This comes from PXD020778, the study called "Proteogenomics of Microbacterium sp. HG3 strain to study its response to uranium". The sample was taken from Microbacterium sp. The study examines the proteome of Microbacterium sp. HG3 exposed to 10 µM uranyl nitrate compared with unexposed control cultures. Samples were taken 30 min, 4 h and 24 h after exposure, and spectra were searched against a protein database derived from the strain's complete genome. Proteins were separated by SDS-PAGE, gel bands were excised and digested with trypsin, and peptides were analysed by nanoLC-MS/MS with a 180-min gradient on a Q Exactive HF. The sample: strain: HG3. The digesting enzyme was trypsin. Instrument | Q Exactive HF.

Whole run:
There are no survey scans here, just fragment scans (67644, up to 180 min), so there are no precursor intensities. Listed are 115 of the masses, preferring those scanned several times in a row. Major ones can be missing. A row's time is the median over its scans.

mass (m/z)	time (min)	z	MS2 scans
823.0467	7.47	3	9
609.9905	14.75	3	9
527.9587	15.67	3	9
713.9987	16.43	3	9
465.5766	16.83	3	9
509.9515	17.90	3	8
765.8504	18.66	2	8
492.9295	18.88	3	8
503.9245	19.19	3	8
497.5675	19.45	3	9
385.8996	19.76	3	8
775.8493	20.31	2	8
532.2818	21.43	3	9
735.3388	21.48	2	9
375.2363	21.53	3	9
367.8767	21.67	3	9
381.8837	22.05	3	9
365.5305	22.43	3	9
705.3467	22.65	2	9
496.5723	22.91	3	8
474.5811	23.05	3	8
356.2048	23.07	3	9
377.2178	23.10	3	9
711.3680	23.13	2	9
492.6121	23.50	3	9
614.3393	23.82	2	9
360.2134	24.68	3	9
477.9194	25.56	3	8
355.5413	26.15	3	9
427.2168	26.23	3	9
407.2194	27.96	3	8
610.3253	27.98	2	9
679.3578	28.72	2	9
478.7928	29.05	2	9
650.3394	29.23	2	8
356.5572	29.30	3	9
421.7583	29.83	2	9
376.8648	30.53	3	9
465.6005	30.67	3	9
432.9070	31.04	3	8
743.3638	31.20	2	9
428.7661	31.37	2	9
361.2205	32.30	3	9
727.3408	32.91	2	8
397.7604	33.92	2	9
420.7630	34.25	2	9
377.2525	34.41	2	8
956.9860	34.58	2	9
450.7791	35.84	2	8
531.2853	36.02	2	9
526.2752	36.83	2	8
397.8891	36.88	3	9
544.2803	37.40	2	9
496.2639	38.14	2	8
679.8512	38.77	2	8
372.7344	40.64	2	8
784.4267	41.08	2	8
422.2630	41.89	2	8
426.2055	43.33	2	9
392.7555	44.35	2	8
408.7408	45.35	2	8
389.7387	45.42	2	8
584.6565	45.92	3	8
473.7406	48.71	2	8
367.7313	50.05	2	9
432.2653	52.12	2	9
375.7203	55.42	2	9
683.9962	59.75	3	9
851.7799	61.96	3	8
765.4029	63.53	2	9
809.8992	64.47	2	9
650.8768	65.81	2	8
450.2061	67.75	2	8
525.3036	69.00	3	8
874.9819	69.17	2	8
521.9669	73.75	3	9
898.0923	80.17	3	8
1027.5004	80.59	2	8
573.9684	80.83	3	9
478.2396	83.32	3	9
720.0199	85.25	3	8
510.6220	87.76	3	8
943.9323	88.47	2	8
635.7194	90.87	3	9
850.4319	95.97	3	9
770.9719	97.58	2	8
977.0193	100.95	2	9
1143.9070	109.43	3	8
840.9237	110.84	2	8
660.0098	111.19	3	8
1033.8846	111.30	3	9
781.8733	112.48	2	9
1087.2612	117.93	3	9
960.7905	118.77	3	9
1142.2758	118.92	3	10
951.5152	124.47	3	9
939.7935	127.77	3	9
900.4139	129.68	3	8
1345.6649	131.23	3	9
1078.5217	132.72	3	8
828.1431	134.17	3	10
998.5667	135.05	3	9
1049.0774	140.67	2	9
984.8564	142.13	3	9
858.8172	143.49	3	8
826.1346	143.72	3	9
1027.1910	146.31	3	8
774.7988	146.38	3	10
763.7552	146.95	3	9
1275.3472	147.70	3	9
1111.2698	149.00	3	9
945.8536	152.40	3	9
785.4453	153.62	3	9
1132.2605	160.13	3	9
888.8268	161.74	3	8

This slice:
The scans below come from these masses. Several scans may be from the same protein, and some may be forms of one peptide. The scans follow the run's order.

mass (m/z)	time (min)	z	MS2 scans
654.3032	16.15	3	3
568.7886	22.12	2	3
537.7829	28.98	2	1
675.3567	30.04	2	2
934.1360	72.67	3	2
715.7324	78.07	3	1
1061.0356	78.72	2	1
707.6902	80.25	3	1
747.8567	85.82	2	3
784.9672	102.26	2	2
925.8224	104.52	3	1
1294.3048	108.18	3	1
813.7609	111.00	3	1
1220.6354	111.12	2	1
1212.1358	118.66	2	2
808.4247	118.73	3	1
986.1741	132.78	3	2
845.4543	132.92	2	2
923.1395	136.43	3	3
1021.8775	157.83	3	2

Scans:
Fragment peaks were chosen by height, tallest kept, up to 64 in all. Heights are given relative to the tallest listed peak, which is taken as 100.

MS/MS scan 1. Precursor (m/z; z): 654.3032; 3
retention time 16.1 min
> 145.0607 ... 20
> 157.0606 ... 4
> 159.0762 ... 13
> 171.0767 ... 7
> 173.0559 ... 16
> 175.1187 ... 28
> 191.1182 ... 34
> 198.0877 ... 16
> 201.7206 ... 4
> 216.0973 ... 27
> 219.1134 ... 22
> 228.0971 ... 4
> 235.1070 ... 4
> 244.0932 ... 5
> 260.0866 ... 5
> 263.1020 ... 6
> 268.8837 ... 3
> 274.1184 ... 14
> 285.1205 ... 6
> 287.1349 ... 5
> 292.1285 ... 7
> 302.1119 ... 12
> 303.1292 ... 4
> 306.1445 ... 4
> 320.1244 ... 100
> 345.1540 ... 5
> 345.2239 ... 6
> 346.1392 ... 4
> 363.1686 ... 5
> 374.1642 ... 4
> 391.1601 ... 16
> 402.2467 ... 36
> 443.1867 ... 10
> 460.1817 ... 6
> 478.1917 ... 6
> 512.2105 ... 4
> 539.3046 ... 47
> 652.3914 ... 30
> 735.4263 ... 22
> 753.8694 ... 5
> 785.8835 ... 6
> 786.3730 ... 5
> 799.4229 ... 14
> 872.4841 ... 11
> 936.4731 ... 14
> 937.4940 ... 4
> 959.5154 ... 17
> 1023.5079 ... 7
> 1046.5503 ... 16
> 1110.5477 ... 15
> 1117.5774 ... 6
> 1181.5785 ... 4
Explained peaks: 175.1187 is y1 +R; 345.2239 is y3 +GI; 402.2467 is y4 +G; 539.3046 is y5 +H; 652.3914 is y6 +I; 799.4229 is y7 +M(+15.99); 936.4731 is y8 +H; 1023.5079 is y9 +S; 1110.5477 is y10 +S; 1181.5785 is y11 +A; 785.8835 is y16 2+; 173.0559 is b2 +GD; 320.1244 is b3 +F; 391.1601 is b4 +A; 478.1917 is b5 +S; 735.4263 is y7-CH4SO; 872.4841 is y8-CH4SO; 959.5154 is y9-CH4SO; 1046.5503 is y10-CH4SO; 1117.5774 is y11-CH4SO; 753.8694 is y16-CH4SO 2+; 302.1119 is b3-H2O; 460.1817 is b5-H2O; 145.0607 is a2; 292.1285 is a3; 363.1686 is a4; 159.0762 is internal AS; 191.1182 is internal FA-CO; 198.0877 is internal ASG-H2O; 216.0973 is internal ASG; 219.1134 is internal FA; 235.1070 is internal DF-CO; 263.1020 is internal DF; 287.1349 is internal ASGA; 303.1292 is internal SGAS; 306.1445 is internal FAS
Candidates, best first: {"GDFASGASSASSHM(+15.99)IHGGIR": "99%"}

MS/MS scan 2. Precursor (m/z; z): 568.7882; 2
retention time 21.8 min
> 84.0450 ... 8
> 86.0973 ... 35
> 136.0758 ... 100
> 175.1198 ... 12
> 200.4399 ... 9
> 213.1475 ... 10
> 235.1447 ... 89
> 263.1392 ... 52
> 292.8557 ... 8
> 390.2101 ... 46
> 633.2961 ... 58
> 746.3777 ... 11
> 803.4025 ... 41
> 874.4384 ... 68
Explained peaks: 175.1198 is y1 +R; 390.2101 is y4 +GSA; 633.2961 is y7 +GAD; 746.3777 is y8 +L; 803.4025 is y9 +G; 874.4384 is y10 +A; 263.1392 is b2 +VY; 235.1447 is a2; 86.0973 is imm. L/I; 136.0758 is imm. Y
Candidates, best first: {"VYAGLGADGSAR": "99%"}

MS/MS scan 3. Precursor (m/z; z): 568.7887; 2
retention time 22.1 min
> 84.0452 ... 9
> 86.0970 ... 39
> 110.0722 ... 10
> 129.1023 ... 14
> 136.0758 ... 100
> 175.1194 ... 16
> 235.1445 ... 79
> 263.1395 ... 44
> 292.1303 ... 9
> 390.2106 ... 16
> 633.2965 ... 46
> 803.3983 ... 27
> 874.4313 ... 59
Same precursor as scan 2 and at about the same time. The peaks in common include scan 2's b2, y1, y4, y7, y9 and y10.
Explained peaks: 175.1194 is y1 +R; 390.2106 is y4 +GSA; 633.2965 is y7 +GAD; 803.3983 is y9 +GL; 874.4313 is y10 +A; 263.1395 is b2 +VY; 235.1445 is a2; 292.1303 is internal YAG; 86.0970 is imm. L/I; 136.0758 is imm. Y
Candidates, best first: {"VYAGLGADGSAR": "90%"}

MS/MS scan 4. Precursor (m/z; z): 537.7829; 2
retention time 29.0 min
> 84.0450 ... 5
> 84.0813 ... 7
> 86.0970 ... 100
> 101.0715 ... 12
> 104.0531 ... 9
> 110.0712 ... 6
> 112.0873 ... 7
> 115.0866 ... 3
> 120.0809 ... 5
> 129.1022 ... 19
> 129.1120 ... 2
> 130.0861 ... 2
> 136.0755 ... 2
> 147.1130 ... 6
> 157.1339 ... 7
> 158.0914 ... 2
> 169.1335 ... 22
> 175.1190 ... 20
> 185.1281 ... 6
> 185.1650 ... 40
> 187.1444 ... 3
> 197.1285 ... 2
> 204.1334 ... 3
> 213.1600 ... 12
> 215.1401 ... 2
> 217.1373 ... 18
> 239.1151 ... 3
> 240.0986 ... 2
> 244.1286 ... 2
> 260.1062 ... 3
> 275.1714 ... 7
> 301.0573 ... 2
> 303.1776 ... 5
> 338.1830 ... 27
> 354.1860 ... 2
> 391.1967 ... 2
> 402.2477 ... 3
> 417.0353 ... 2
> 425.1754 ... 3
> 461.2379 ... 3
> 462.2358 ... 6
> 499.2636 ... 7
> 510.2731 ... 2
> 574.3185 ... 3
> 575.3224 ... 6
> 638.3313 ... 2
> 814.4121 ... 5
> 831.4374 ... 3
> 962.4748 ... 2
Explained peaks: 147.1130 is y1 +K; 204.1334 is y2 +G; 275.1714 is y3 +A; 461.2379 is y5 +AD; 574.3185 is y6 +L; 129.1022 is y1-H2O; 130.0861 is y1-NH3; 217.1373 is a2; 84.0450 is imm. Q-NH3; 84.0813 is imm. K-NH3; 86.0970 is imm. L/I; 101.0715 is imm. Q; 104.0531 is imm. M
Candidates, best first: {"LMQQLADAGK": "98%"}
From: Sugar ABC transporter ATP-binding protein (NMQ05_16050, A0ACD4B5C2, Microbacterium maritypicum)

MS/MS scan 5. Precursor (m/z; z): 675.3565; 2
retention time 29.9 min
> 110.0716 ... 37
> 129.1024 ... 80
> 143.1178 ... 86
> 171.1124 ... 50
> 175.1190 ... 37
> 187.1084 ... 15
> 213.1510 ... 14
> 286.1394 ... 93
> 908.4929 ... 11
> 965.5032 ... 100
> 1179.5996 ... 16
Explained peaks: 175.1190 is y1 +R; 965.5032 is y8; 1179.5996 is y10 +DV; 171.1124 is b2 +GI; 286.1394 is b3 +D; 143.1178 is a2
Candidates, best first: {"GIDVGAKEEIYR": "90%"}
From: Sugar ABC transporter ATP-binding protein (NMQ05_16050, A0ACD4B5C2, Microbacterium maritypicum)

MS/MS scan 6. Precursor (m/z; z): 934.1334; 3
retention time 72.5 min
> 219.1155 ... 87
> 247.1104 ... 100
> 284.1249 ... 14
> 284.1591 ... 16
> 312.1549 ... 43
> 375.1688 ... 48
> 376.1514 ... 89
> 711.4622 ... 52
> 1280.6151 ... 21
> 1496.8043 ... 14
Explained peaks: 711.4622 is y6; 1496.8043 is y14; 247.1104 is b2 +M(+15.99)V; 376.1514 is b3 +E; 312.1549 is b3-CH4SO; 219.1155 is a2
Candidates, best first: {"M(+15.99)VEPTSGEVEIDGESVLQGDPVALRR as its M+1 isotope": "60%", "another sequence or form": "40%"}
From: ABC-type quaternary amine transporter (MLI01_00650, A0A4Y4B3W6, Microbacterium maritypicum), if the peptide is right

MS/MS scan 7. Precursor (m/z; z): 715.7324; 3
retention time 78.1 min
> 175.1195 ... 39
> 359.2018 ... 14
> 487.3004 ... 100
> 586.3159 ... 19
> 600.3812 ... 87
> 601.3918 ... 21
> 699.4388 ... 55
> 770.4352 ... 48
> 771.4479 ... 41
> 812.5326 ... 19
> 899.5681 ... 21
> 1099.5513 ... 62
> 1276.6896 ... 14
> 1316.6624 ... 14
Explained peaks: 487.3004 is y4; 600.3812 is y5 +L; 699.4388 is y6 +V; 812.5326 is y7 +L; 899.5681 is y8 +S; 1276.6896 is y11 +DDF; 586.3159 is b6; 770.4352 is b8 +LA; 1099.5513 is b11 +VDD; 771.4479 is y14-H2O 2+
Candidates, best first: {"RFPGGALAVDDFSLVLPSRK": "90%"}
From: ABC-type quaternary amine transporter (MLI01_00650, A0A4Y4B3W6, Microbacterium maritypicum)

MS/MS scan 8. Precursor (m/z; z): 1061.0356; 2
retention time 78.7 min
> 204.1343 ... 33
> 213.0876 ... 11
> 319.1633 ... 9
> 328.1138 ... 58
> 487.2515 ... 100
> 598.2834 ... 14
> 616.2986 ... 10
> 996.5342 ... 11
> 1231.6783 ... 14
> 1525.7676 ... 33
Explained peaks: 204.1343 is y2 +GK; 319.1633 is y3 +D; 487.2515 is y5 +PA; 616.2986 is y6 +E; 996.5342 is y10; 598.2834 is y6-H2O; 213.0876 is internal PD; 328.1138 is internal PDD
Candidates, best first: {"VGLPDDPATQMGPIIEPADGK": "90%"}

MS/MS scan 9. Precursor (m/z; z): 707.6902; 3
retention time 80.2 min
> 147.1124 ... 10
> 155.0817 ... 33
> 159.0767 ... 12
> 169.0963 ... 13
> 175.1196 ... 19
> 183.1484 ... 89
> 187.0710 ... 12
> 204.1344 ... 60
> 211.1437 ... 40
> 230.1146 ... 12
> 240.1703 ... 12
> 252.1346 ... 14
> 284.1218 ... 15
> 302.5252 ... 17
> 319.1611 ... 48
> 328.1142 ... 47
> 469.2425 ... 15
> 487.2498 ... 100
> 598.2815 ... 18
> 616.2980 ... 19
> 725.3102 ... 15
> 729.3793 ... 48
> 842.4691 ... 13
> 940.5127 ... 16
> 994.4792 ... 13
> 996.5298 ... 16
The same neutral mass as scan 8, in a different charge state, but 2 min later. Recurring here: that scan's y2, y3, y5, y6 and y10.
Explained peaks: 147.1124 is y1 +K; 204.1344 is y2 +G; 319.1611 is y3 +D; 487.2498 is y5 +PA; 616.2980 is y6 +E; 729.3793 is y7 +I; 842.4691 is y8 +I; 996.5298 is y10 +GP; 994.4792 is b10; 469.2425 is y5-H2O; 598.2815 is y6-H2O; 155.0817 is internal GP; 159.0767 is internal AD-CO; 169.0963 is internal PA; 183.1484 is internal LP-CO; 187.0710 is internal AD; 211.1437 is internal LP; 230.1146 is internal TQ; 284.1218 is internal DPA; 328.1142 is internal PDD
Candidates, best first: {"VGLPDDPATQMGPIIEPADGK": "90%"}

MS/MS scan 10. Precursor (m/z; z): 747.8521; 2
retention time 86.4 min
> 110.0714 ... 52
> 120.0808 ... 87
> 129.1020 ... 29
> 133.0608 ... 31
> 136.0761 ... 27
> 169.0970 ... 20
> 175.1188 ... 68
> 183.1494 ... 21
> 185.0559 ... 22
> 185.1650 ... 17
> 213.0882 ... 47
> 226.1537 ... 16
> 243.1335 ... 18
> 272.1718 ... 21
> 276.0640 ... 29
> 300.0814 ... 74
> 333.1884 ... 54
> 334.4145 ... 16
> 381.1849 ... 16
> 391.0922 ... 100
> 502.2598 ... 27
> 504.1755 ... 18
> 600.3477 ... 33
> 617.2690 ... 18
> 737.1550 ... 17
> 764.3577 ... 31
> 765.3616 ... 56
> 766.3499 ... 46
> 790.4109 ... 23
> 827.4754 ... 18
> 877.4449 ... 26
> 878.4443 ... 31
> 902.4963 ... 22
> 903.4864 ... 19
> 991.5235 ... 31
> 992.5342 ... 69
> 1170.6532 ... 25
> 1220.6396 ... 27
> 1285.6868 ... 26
Explained peaks: 175.1188 is y1 +R; 502.2598 is y4 +EPT; 764.3577 is y6 +FD; 877.4449 is y7 +I; 276.0640 is b2 +DC(+57.02); 391.0922 is b3 +D; 504.1755 is b4 +I; 617.2690 is b5 +L; 120.0808 is imm. F; 765.3616 is y6 M+1; 878.4443 is y7 M+1
Candidates, best first: {"DC(+57.02)DILIFDEPTR as its M+1 isotope": "99%"}
From: Sugar ABC transporter ATP-binding protein (NMQ05_16050, A0ACD4B5C2, Microbacterium maritypicum)

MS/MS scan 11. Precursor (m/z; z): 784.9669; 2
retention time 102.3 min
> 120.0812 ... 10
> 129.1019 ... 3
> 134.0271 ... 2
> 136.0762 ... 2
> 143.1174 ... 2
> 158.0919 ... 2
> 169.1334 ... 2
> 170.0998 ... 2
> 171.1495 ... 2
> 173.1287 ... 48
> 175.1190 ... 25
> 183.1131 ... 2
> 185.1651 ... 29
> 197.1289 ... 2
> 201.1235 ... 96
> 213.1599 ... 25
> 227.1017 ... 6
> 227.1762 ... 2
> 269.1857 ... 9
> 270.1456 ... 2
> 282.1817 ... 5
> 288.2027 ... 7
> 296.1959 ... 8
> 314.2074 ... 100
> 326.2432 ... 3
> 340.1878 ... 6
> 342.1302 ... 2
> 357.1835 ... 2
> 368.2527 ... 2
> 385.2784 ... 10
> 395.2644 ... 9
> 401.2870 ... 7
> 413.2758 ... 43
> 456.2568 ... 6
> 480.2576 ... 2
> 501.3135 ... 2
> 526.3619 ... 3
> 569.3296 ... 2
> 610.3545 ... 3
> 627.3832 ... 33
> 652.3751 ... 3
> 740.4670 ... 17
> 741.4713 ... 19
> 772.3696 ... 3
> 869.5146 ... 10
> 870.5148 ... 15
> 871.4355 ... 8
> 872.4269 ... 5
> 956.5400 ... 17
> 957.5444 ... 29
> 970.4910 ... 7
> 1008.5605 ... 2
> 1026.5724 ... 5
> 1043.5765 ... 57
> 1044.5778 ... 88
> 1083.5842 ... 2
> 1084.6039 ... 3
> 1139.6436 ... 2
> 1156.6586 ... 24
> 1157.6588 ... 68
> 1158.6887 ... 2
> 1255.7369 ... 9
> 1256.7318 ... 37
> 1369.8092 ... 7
Explained peaks: 175.1190 is y1 +R; 288.2027 is y2 +L; 401.2870 is y3 +I; 627.3832 is y5 +PE; 740.4670 is y6 +L; 869.5146 is y7 +E; 956.5400 is y8 +S; 1043.5765 is y9 +S; 1156.6586 is y10 +I; 1255.7369 is y11 +V; 201.1235 is b2 +SI; 314.2074 is b3 +I; 413.2758 is b4 +V; 526.3619 is b5 +I; 158.0919 is y1-NH3; 610.3545 is y5-NH3; 183.1131 is b2-H2O; 296.1959 is b3-H2O; 395.2644 is b4-H2O; 173.1287 is a2; 385.2784 is a4; 185.1651 is internal IV-CO; 213.1599 is internal IV; 227.1017 is internal PE; 227.1762 is internal II; 326.2432 is internal IIV; 340.1878 is internal ELP
Candidates, best first: {"SIIVISSELPEILR": "99%"}
From: Sugar ABC transporter ATP-binding protein (NMQ05_16050, A0ACD4B5C2, Microbacterium maritypicum)

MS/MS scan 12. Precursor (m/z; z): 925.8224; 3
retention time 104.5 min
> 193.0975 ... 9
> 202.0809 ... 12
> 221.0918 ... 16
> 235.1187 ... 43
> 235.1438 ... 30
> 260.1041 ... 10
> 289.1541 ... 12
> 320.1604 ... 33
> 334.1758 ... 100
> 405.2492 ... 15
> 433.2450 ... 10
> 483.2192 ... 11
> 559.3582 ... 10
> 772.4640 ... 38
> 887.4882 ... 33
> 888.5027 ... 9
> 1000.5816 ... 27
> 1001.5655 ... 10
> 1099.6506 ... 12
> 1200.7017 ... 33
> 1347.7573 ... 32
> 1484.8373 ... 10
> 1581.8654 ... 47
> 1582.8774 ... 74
Explained peaks: 559.3582 is y5; 772.4640 is y7 +NV; 887.4882 is y8 +D; 1000.5816 is y9 +I; 1099.6506 is y10 +V; 1200.7017 is y11 +T; 1347.7573 is y12 +F; 1484.8373 is y13 +H; 1581.8654 is y14 +P; 334.1758 is b3 +IGY; 433.2450 is b4 +V; 405.2492 is a4; 193.0975 is internal GY-CO; 202.0809 is internal NS; 221.0918 is internal GY; 235.1187 is internal PH; 260.1041 is internal MQ; 320.1604 is internal GYV; 1582.8774 is y14 M+1
Candidates, best first: {"IGYVMQNSGLMPHFTVIDNVATVLR": "90%"}
From: ABC-type quaternary amine transporter (MLI01_00650, A0A4Y4B3W6, Microbacterium maritypicum)

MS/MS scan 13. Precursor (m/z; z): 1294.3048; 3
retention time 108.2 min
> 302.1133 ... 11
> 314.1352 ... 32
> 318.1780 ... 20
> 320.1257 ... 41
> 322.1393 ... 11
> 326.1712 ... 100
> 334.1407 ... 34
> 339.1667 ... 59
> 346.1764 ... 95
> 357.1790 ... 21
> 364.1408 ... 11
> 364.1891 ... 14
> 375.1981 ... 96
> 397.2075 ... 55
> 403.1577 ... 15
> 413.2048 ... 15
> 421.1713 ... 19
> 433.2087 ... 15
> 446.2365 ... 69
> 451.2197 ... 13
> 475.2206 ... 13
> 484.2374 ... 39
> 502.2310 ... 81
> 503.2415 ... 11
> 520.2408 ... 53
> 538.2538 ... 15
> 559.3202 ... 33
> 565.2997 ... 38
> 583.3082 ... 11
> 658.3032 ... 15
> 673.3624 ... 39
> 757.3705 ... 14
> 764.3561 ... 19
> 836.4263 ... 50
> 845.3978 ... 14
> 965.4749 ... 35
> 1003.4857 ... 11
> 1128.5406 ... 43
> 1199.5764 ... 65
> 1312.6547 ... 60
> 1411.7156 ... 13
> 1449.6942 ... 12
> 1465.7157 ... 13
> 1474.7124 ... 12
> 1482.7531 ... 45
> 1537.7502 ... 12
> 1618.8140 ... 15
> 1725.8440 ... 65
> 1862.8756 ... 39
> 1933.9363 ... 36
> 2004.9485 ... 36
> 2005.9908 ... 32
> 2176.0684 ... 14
Explained peaks: 318.1780 is y3 +NGK; 375.1981 is y4 +G; 446.2365 is y5 +A; 559.3202 is y6 +L; 673.3624 is y7 +N; 836.4263 is y8 +Y; 965.4749 is y9 +E; 1128.5406 is y10 +Y; 1199.5764 is y11 +A; 1312.6547 is y12 +I; 1411.7156 is y13 +V; 1482.7531 is y14 +A; 1725.8440 is y17 +GAD; 1862.8756 is y18 +H; 1933.9363 is y19 +A; 2004.9485 is y20 +A; 364.1891 is b3 +VTY; 451.2197 is b4 +S; 538.2538 is b5 +S; 764.3561 is b7 +PE; 1465.7157 is y14-NH3; 346.1764 is b3-H2O; 433.2087 is b4-H2O; 520.2408 is b5-H2O; 845.3978 is b8-H2O; 1003.4857 is b10-H2O; 1449.6942 is b30-H2O 2+; 314.1352 is internal SPE; 326.1712 is internal PEV; 357.1790 is internal ADAV; 397.2075 is internal PEVA; 413.2048 is internal SPEV; 484.2374 is internal PEVAS; 583.3082 is internal PEVASV
Candidates, best first: {"VTYSSPEVASVGVTEEAAVAAHGADAVIAYEYNLAGNGK": "99%"}

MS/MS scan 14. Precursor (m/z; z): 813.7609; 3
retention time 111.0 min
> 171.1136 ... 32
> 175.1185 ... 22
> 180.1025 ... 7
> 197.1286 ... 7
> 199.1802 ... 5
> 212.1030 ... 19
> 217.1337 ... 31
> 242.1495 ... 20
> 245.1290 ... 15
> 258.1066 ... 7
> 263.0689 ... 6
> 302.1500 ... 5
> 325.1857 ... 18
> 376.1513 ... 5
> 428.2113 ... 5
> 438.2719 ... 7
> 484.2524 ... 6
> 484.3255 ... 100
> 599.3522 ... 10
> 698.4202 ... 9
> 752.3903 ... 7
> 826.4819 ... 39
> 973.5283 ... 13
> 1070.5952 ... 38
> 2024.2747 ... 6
Explained peaks: 175.1185 is y1 +R; 484.3255 is y4 +PIV; 599.3522 is y5 +D; 698.4202 is y6 +V; 826.4819 is y8 +GA; 973.5283 is y9 +F; 1070.5952 is y10 +P; 171.1136 is b2 +GL; 242.1495 is b3 +A; 428.2113 is b5 +AD; 752.3903 is b8 +PNI; 212.1030 is internal PN; 217.1337 is internal PF-CO; 245.1290 is internal PF; 258.1066 is internal AAD; 263.0689 is internal M(+15.99)D; 302.1500 is internal PFG; 325.1857 is internal PNI; 376.1513 is internal LM(+15.99)D; 438.2719 is internal PNIL
Candidates, best first: {"GLAADPNILLM(+15.99)DEPFGAVDPIVR": "99%"}
From: ABC-type quaternary amine transporter (MLI01_00650, A0A4Y4B3W6, Microbacterium maritypicum)

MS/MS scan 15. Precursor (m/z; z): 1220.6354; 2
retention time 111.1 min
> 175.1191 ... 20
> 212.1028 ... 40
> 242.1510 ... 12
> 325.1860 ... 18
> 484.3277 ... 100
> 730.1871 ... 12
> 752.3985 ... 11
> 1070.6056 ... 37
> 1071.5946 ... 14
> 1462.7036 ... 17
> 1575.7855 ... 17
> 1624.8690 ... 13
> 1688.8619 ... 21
Explained peaks: 175.1191 is y1 +R; 484.3277 is y4 +PIV; 1070.6056 is y10; 242.1510 is b3 +GLA; 752.3985 is b8; 212.1028 is internal PN; 325.1860 is internal PNI
Candidates, best first: {"GLAADPNILLM(+15.99)DEPFGAVDPIVR as its M+1 isotope": "60%", "another sequence or form": "40%"}
From: ABC-type quaternary amine transporter (MLI01_00650, A0A4Y4B3W6, Microbacterium maritypicum), if the peptide is right

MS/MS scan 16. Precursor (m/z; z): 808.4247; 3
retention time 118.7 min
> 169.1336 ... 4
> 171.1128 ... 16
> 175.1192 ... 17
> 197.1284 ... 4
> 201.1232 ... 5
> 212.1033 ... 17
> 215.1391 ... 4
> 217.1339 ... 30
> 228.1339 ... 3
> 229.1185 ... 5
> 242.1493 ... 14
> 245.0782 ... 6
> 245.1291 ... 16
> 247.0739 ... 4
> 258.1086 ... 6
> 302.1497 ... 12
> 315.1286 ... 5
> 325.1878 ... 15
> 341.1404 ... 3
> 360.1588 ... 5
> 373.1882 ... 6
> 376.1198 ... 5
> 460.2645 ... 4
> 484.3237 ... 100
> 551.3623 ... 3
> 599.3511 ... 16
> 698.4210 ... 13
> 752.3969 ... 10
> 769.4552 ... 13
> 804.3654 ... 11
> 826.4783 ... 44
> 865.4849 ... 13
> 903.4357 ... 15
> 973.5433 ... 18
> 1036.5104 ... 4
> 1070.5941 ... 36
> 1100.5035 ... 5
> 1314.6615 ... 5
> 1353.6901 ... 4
Against scan 14, the neutral mass is about 16.01 Da lighter. The peaks in common include scan 14's b8, y1, y4, y5, y6, y8, y9 and y10.
Explained peaks: 175.1192 is y1 +R; 484.3237 is y4 +PIV; 599.3511 is y5 +D; 698.4210 is y6 +V; 769.4552 is y7 +A; 826.4783 is y8 +G; 973.5433 is y9 +F; 1070.5941 is y10 +P; 1314.6615 is y12 +DE; 171.1128 is b2 +GL; 242.1493 is b3 +A; 752.3969 is b8; 865.4849 is b9 +L; 1353.6901 is b13; 212.1033 is internal PN; 217.1339 is internal PF-CO; 228.1339 is internal NI; 245.0782 is internal DE; 245.1291 is internal PF; 247.0739 is internal MD; 258.1086 is internal AAD; 302.1497 is internal PFG; 325.1878 is internal PNI; 360.1588 is internal LMD; 373.1882 is internal PFGA; 376.1198 is internal MDE
Candidates, best first: {"GLAADPNILLMDEPFGAVDPIVR": "99%"}
From: ABC-type quaternary amine transporter (MLI01_00650, A0A4Y4B3W6, Microbacterium maritypicum)

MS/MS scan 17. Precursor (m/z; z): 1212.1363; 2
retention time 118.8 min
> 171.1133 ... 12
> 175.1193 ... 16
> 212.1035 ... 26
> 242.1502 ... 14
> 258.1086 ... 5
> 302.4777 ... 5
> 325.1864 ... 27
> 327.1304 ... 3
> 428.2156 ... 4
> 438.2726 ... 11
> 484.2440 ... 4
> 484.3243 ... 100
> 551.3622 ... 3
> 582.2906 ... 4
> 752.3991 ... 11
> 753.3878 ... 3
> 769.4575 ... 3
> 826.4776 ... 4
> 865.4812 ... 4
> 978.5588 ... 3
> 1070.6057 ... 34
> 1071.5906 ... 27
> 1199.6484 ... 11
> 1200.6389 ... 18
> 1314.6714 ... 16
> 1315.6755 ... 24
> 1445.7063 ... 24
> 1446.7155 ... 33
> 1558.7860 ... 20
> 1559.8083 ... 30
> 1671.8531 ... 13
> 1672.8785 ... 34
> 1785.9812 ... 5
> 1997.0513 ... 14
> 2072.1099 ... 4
Same neutral mass as scan 16, at another charge and at about the same time. Recurring here: that scan's b8, b9, y1, y4, y7, y8, y10 and y12.
Explained peaks: 175.1193 is y1 +R; 484.3243 is y4 +PIV; 769.4575 is y7 +AVD; 826.4776 is y8 +G; 1070.6057 is y10 +PF; 1199.6484 is y11 +E; 1314.6714 is y12 +D; 1445.7063 is y13 +M; 1558.7860 is y14 +L; 171.1133 is b2 +GL; 242.1502 is b3 +A; 428.2156 is b5 +AD; 752.3991 is b8 +PNI; 865.4812 is b9 +L; 978.5588 is b10 +L; 212.1035 is internal PN; 258.1086 is internal AAD; 325.1864 is internal PNI; 327.1304 is internal DPN; 438.2726 is internal PNIL; 1315.6755 is y12 M+1; 1446.7155 is y13 M+1
Candidates, best first: {"GLAADPNILLMDEPFGAVDPIVR": "99%"}
From: ABC-type quaternary amine transporter (MLI01_00650, A0A4Y4B3W6, Microbacterium maritypicum)

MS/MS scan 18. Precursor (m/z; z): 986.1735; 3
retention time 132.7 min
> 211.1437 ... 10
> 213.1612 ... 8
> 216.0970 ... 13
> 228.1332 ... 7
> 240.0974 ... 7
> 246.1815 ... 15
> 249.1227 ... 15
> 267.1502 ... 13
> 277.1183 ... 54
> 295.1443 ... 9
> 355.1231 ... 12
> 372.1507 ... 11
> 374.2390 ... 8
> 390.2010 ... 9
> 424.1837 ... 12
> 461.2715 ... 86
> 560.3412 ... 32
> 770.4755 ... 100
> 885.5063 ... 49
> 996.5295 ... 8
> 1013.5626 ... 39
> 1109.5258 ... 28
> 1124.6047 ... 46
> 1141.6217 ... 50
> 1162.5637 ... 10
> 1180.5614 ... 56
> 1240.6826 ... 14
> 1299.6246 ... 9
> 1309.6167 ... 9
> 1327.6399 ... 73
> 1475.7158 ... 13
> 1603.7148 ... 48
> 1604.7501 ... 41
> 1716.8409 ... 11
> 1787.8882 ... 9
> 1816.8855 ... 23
Explained peaks: 246.1815 is y2 +VK; 374.2390 is y3 +Q; 461.2715 is y4 +S; 560.3412 is y5 +V; 770.4755 is y7 +PI; 885.5063 is y8 +D; 1013.5626 is y9 +Q; 1141.6217 is y10 +Q; 1240.6826 is y11 +V; 277.1183 is b2 +EF; 1109.5258 is b9; 1180.5614 is b10 +A; 1327.6399 is b11 +F; 1716.8409 is b14 +FEL; 996.5295 is y9-NH3; 1124.6047 is y10-NH3; 1162.5637 is b10-H2O; 1309.6167 is b11-H2O; 249.1227 is a2; 211.1437 is internal PI; 213.1612 is internal LV; 216.0970 is internal SQ; 228.1332 is internal VQ; 267.1502 is internal FF-CO; 295.1443 is internal FF; 372.1507 is internal QQD; 390.2010 is internal FEL; 424.1837 is internal FFE
Candidates, best first: {"EFYDVDRLAAFFELVQQDPIVSQVK": "99%"}

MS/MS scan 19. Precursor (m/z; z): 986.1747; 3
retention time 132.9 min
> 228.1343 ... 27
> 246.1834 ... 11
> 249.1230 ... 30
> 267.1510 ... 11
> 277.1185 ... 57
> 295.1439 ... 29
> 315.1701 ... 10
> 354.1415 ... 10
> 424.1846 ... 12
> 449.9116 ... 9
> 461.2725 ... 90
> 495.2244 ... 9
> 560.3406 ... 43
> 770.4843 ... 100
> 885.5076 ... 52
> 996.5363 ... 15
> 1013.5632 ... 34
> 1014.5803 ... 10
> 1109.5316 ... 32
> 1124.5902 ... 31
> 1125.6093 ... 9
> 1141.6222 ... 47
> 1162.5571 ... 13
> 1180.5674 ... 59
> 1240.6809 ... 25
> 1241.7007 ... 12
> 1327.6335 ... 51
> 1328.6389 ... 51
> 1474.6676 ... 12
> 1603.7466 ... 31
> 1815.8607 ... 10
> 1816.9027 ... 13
Same precursor as scan 18 and at about the same time. The peaks in common include scan 18's y2, y4, y5, y7, y8, y9, y10 and y11.
Explained peaks: 246.1834 is y2 +VK; 461.2725 is y4 +SQ; 560.3406 is y5 +V; 770.4843 is y7 +PI; 885.5076 is y8 +D; 1013.5632 is y9 +Q; 1141.6222 is y10 +Q; 1240.6809 is y11 +V; 277.1185 is b2 +EF; 1109.5316 is b9; 1180.5674 is b10 +A; 1327.6335 is b11 +F; 1603.7466 is b13 +FE; 996.5363 is y9-NH3; 1124.5902 is y10-NH3; 1162.5571 is b10-H2O; 249.1230 is a2; 228.1343 is internal VQ; 267.1510 is internal FF-CO; 295.1439 is internal FF; 424.1846 is internal FFE; 495.2244 is internal AFFE; 1328.6389 is b11 M+1
Candidates, best first: {"EFYDVDRLAAFFELVQQDPIVSQVK": "99%"}

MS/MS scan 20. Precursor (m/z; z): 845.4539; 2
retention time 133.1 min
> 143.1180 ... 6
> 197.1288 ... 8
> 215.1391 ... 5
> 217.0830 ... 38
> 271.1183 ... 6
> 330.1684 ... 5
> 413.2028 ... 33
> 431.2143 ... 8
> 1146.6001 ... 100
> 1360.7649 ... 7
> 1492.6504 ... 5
Explained peaks: 1146.6001 is y10; 217.0830 is b2 +SE; 330.1684 is b3 +I; 431.2143 is b4 +T; 413.2028 is b4-H2O; 197.1288 is internal IT-H2O; 215.1391 is internal IT
Candidates, best first: {"SEITIPTIIEMMVGR": "90%"}
From: Sugar ABC transporter ATP-binding protein (NMQ05_16050, A0ACD4B5C2, Microbacterium maritypicum)

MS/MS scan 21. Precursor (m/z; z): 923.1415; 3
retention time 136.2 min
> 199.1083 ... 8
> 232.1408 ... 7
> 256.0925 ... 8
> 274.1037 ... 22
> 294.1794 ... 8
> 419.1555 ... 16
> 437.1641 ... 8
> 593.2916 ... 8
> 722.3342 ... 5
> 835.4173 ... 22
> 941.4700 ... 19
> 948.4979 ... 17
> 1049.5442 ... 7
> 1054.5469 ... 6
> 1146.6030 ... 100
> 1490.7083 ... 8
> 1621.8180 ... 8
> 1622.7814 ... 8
Explained peaks: 232.1408 is y2 +GR; 593.2916 is y5 +MMV; 722.3342 is y6 +E; 835.4173 is y7 +I; 948.4979 is y8 +I; 1049.5442 is y9 +T; 1146.6030 is y10 +P; 274.1037 is b3 +DGT; 437.1641 is b4 +Y; 1621.8180 is b15; 256.0925 is b3-H2O; 419.1555 is b4-H2O; 1490.7083 is b14-H2O; 199.1083 is internal PT
Candidates, best first: {"DGTYIGSLDRSEITIPTIIEMMVGR": "90%"}
From: Sugar ABC transporter ATP-binding protein (NMQ05_16050, A0ACD4B5C2, Microbacterium maritypicum)

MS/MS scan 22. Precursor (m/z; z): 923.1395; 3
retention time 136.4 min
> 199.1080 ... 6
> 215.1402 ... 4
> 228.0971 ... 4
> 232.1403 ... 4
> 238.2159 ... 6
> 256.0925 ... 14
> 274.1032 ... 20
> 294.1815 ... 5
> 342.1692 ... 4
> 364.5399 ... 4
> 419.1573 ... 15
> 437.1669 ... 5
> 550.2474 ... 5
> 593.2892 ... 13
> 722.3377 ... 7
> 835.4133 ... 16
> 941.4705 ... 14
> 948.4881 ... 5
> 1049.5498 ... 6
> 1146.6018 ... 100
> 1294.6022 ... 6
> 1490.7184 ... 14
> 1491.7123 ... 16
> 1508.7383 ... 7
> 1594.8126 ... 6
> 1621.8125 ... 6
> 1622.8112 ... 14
The same precursor as scan 21 and at about the same time. Recurring here: that scan's b15, y2, y5, y6, y7, y8, y9 and y10.
Explained peaks: 232.1403 is y2 +GR; 593.2892 is y5 +MMV; 722.3377 is y6 +E; 835.4133 is y7 +I; 948.4881 is y8 +I; 1049.5498 is y9 +T; 1146.6018 is y10 +P; 274.1032 is b3 +DGT; 437.1669 is b4 +Y; 550.2474 is b5 +I; 1294.6022 is b12; 1508.7383 is b14 +IT; 1621.8125 is b15 +I; 256.0925 is b3-H2O; 419.1573 is b4-H2O; 1490.7184 is b14-H2O; 1491.7123 is b14-NH3; 199.1080 is internal PT; 215.1402 is internal IT
Candidates, best first: {"DGTYIGSLDRSEITIPTIIEMMVGR": "99%"}
From: Sugar ABC transporter ATP-binding protein (NMQ05_16050, A0ACD4B5C2, Microbacterium maritypicum)

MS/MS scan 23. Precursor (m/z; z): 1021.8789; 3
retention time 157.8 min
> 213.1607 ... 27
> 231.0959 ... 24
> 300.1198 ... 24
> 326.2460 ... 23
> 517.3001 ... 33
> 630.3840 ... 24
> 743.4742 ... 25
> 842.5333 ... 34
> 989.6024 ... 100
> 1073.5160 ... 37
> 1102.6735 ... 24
Explained peaks: 517.3001 is y4; 630.3840 is y5 +I; 743.4742 is y6 +L; 842.5333 is y7 +V; 989.6024 is y8 +F; 1102.6735 is y9 +L; 213.1607 is b2 +VL; 326.2460 is b3 +I; 1073.5160 is b10; 231.0959 is internal TE
Candidates, best first: {"VLIM(+15.99)DEPTSALTDTEVETLFVLIEQLK": "90%"}
From: Sugar ABC transporter ATP-binding protein (NMQ05_16050, A0ACD4B5C2, Microbacterium maritypicum)

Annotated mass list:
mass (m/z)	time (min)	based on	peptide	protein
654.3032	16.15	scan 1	GDFASGASSASSHM(+15.99)IHGGIR	-
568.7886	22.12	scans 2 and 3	VYAGLGADGSAR	-
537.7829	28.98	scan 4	LMQQLADAGK	Sugar ABC transporter ATP-binding protein (A0ACD4B5C2)
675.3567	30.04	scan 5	GIDVGAKEEIYR	Sugar ABC transporter ATP-binding protein (A0ACD4B5C2)
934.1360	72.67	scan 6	M(+15.99)VEPTSGEVEIDGESVLQGDPVALRR as its M+1 isotope (uncertain)	ABC-type quaternary amine transporter (A0A4Y4B3W6), if the peptide is right
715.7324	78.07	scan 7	RFPGGALAVDDFSLVLPSRK	ABC-type quaternary amine transporter (A0A4Y4B3W6)
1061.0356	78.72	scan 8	VGLPDDPATQMGPIIEPADGK	-
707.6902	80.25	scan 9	VGLPDDPATQMGPIIEPADGK	-
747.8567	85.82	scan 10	DC(+57.02)DILIFDEPTR as its M+1 isotope	Sugar ABC transporter ATP-binding protein (A0ACD4B5C2)
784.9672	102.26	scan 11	SIIVISSELPEILR	Sugar ABC transporter ATP-binding protein (A0ACD4B5C2)
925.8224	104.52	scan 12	IGYVMQNSGLMPHFTVIDNVATVLR	ABC-type quaternary amine transporter (A0A4Y4B3W6)
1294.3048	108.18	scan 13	VTYSSPEVASVGVTEEAAVAAHGADAVIAYEYNLAGNGK	-
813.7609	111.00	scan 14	GLAADPNILLM(+15.99)DEPFGAVDPIVR	ABC-type quaternary amine transporter (A0A4Y4B3W6)
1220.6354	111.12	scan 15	GLAADPNILLM(+15.99)DEPFGAVDPIVR as its M+1 isotope (uncertain)	ABC-type quaternary amine transporter (A0A4Y4B3W6), if the peptide is right
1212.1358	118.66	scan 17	GLAADPNILLMDEPFGAVDPIVR	ABC-type quaternary amine transporter (A0A4Y4B3W6)
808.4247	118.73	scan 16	GLAADPNILLMDEPFGAVDPIVR	ABC-type quaternary amine transporter (A0A4Y4B3W6)
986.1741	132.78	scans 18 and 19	EFYDVDRLAAFFELVQQDPIVSQVK	-
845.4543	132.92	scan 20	SEITIPTIIEMMVGR	Sugar ABC transporter ATP-binding protein (A0ACD4B5C2)
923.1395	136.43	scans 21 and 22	DGTYIGSLDRSEITIPTIIEMMVGR	Sugar ABC transporter ATP-binding protein (A0ACD4B5C2)
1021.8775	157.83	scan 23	VLIM(+15.99)DEPTSALTDTEVETLFVLIEQLK	Sugar ABC transporter ATP-binding protein (A0ACD4B5C2)

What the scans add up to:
- Scans 4, 5, 10, 11, 20, 21, 22 and 23: 7 peptides of Sugar ABC transporter ATP-binding protein (NMQ05_16050, A0ACD4B5C2, Microbacterium maritypicum). These scans cover residues 162-188, 216-240 and 416-463 of its 500 residues.
- Scans 7, 12, 14, 16 and 17: 3 peptides of ABC-type quaternary amine transporter (MLI01_00650, A0A4Y4B3W6, Microbacterium maritypicum). These scans cover residues 10-29, 78-102 and 149-171 of its 290 residues. Scans 6 and 15 may belong here too.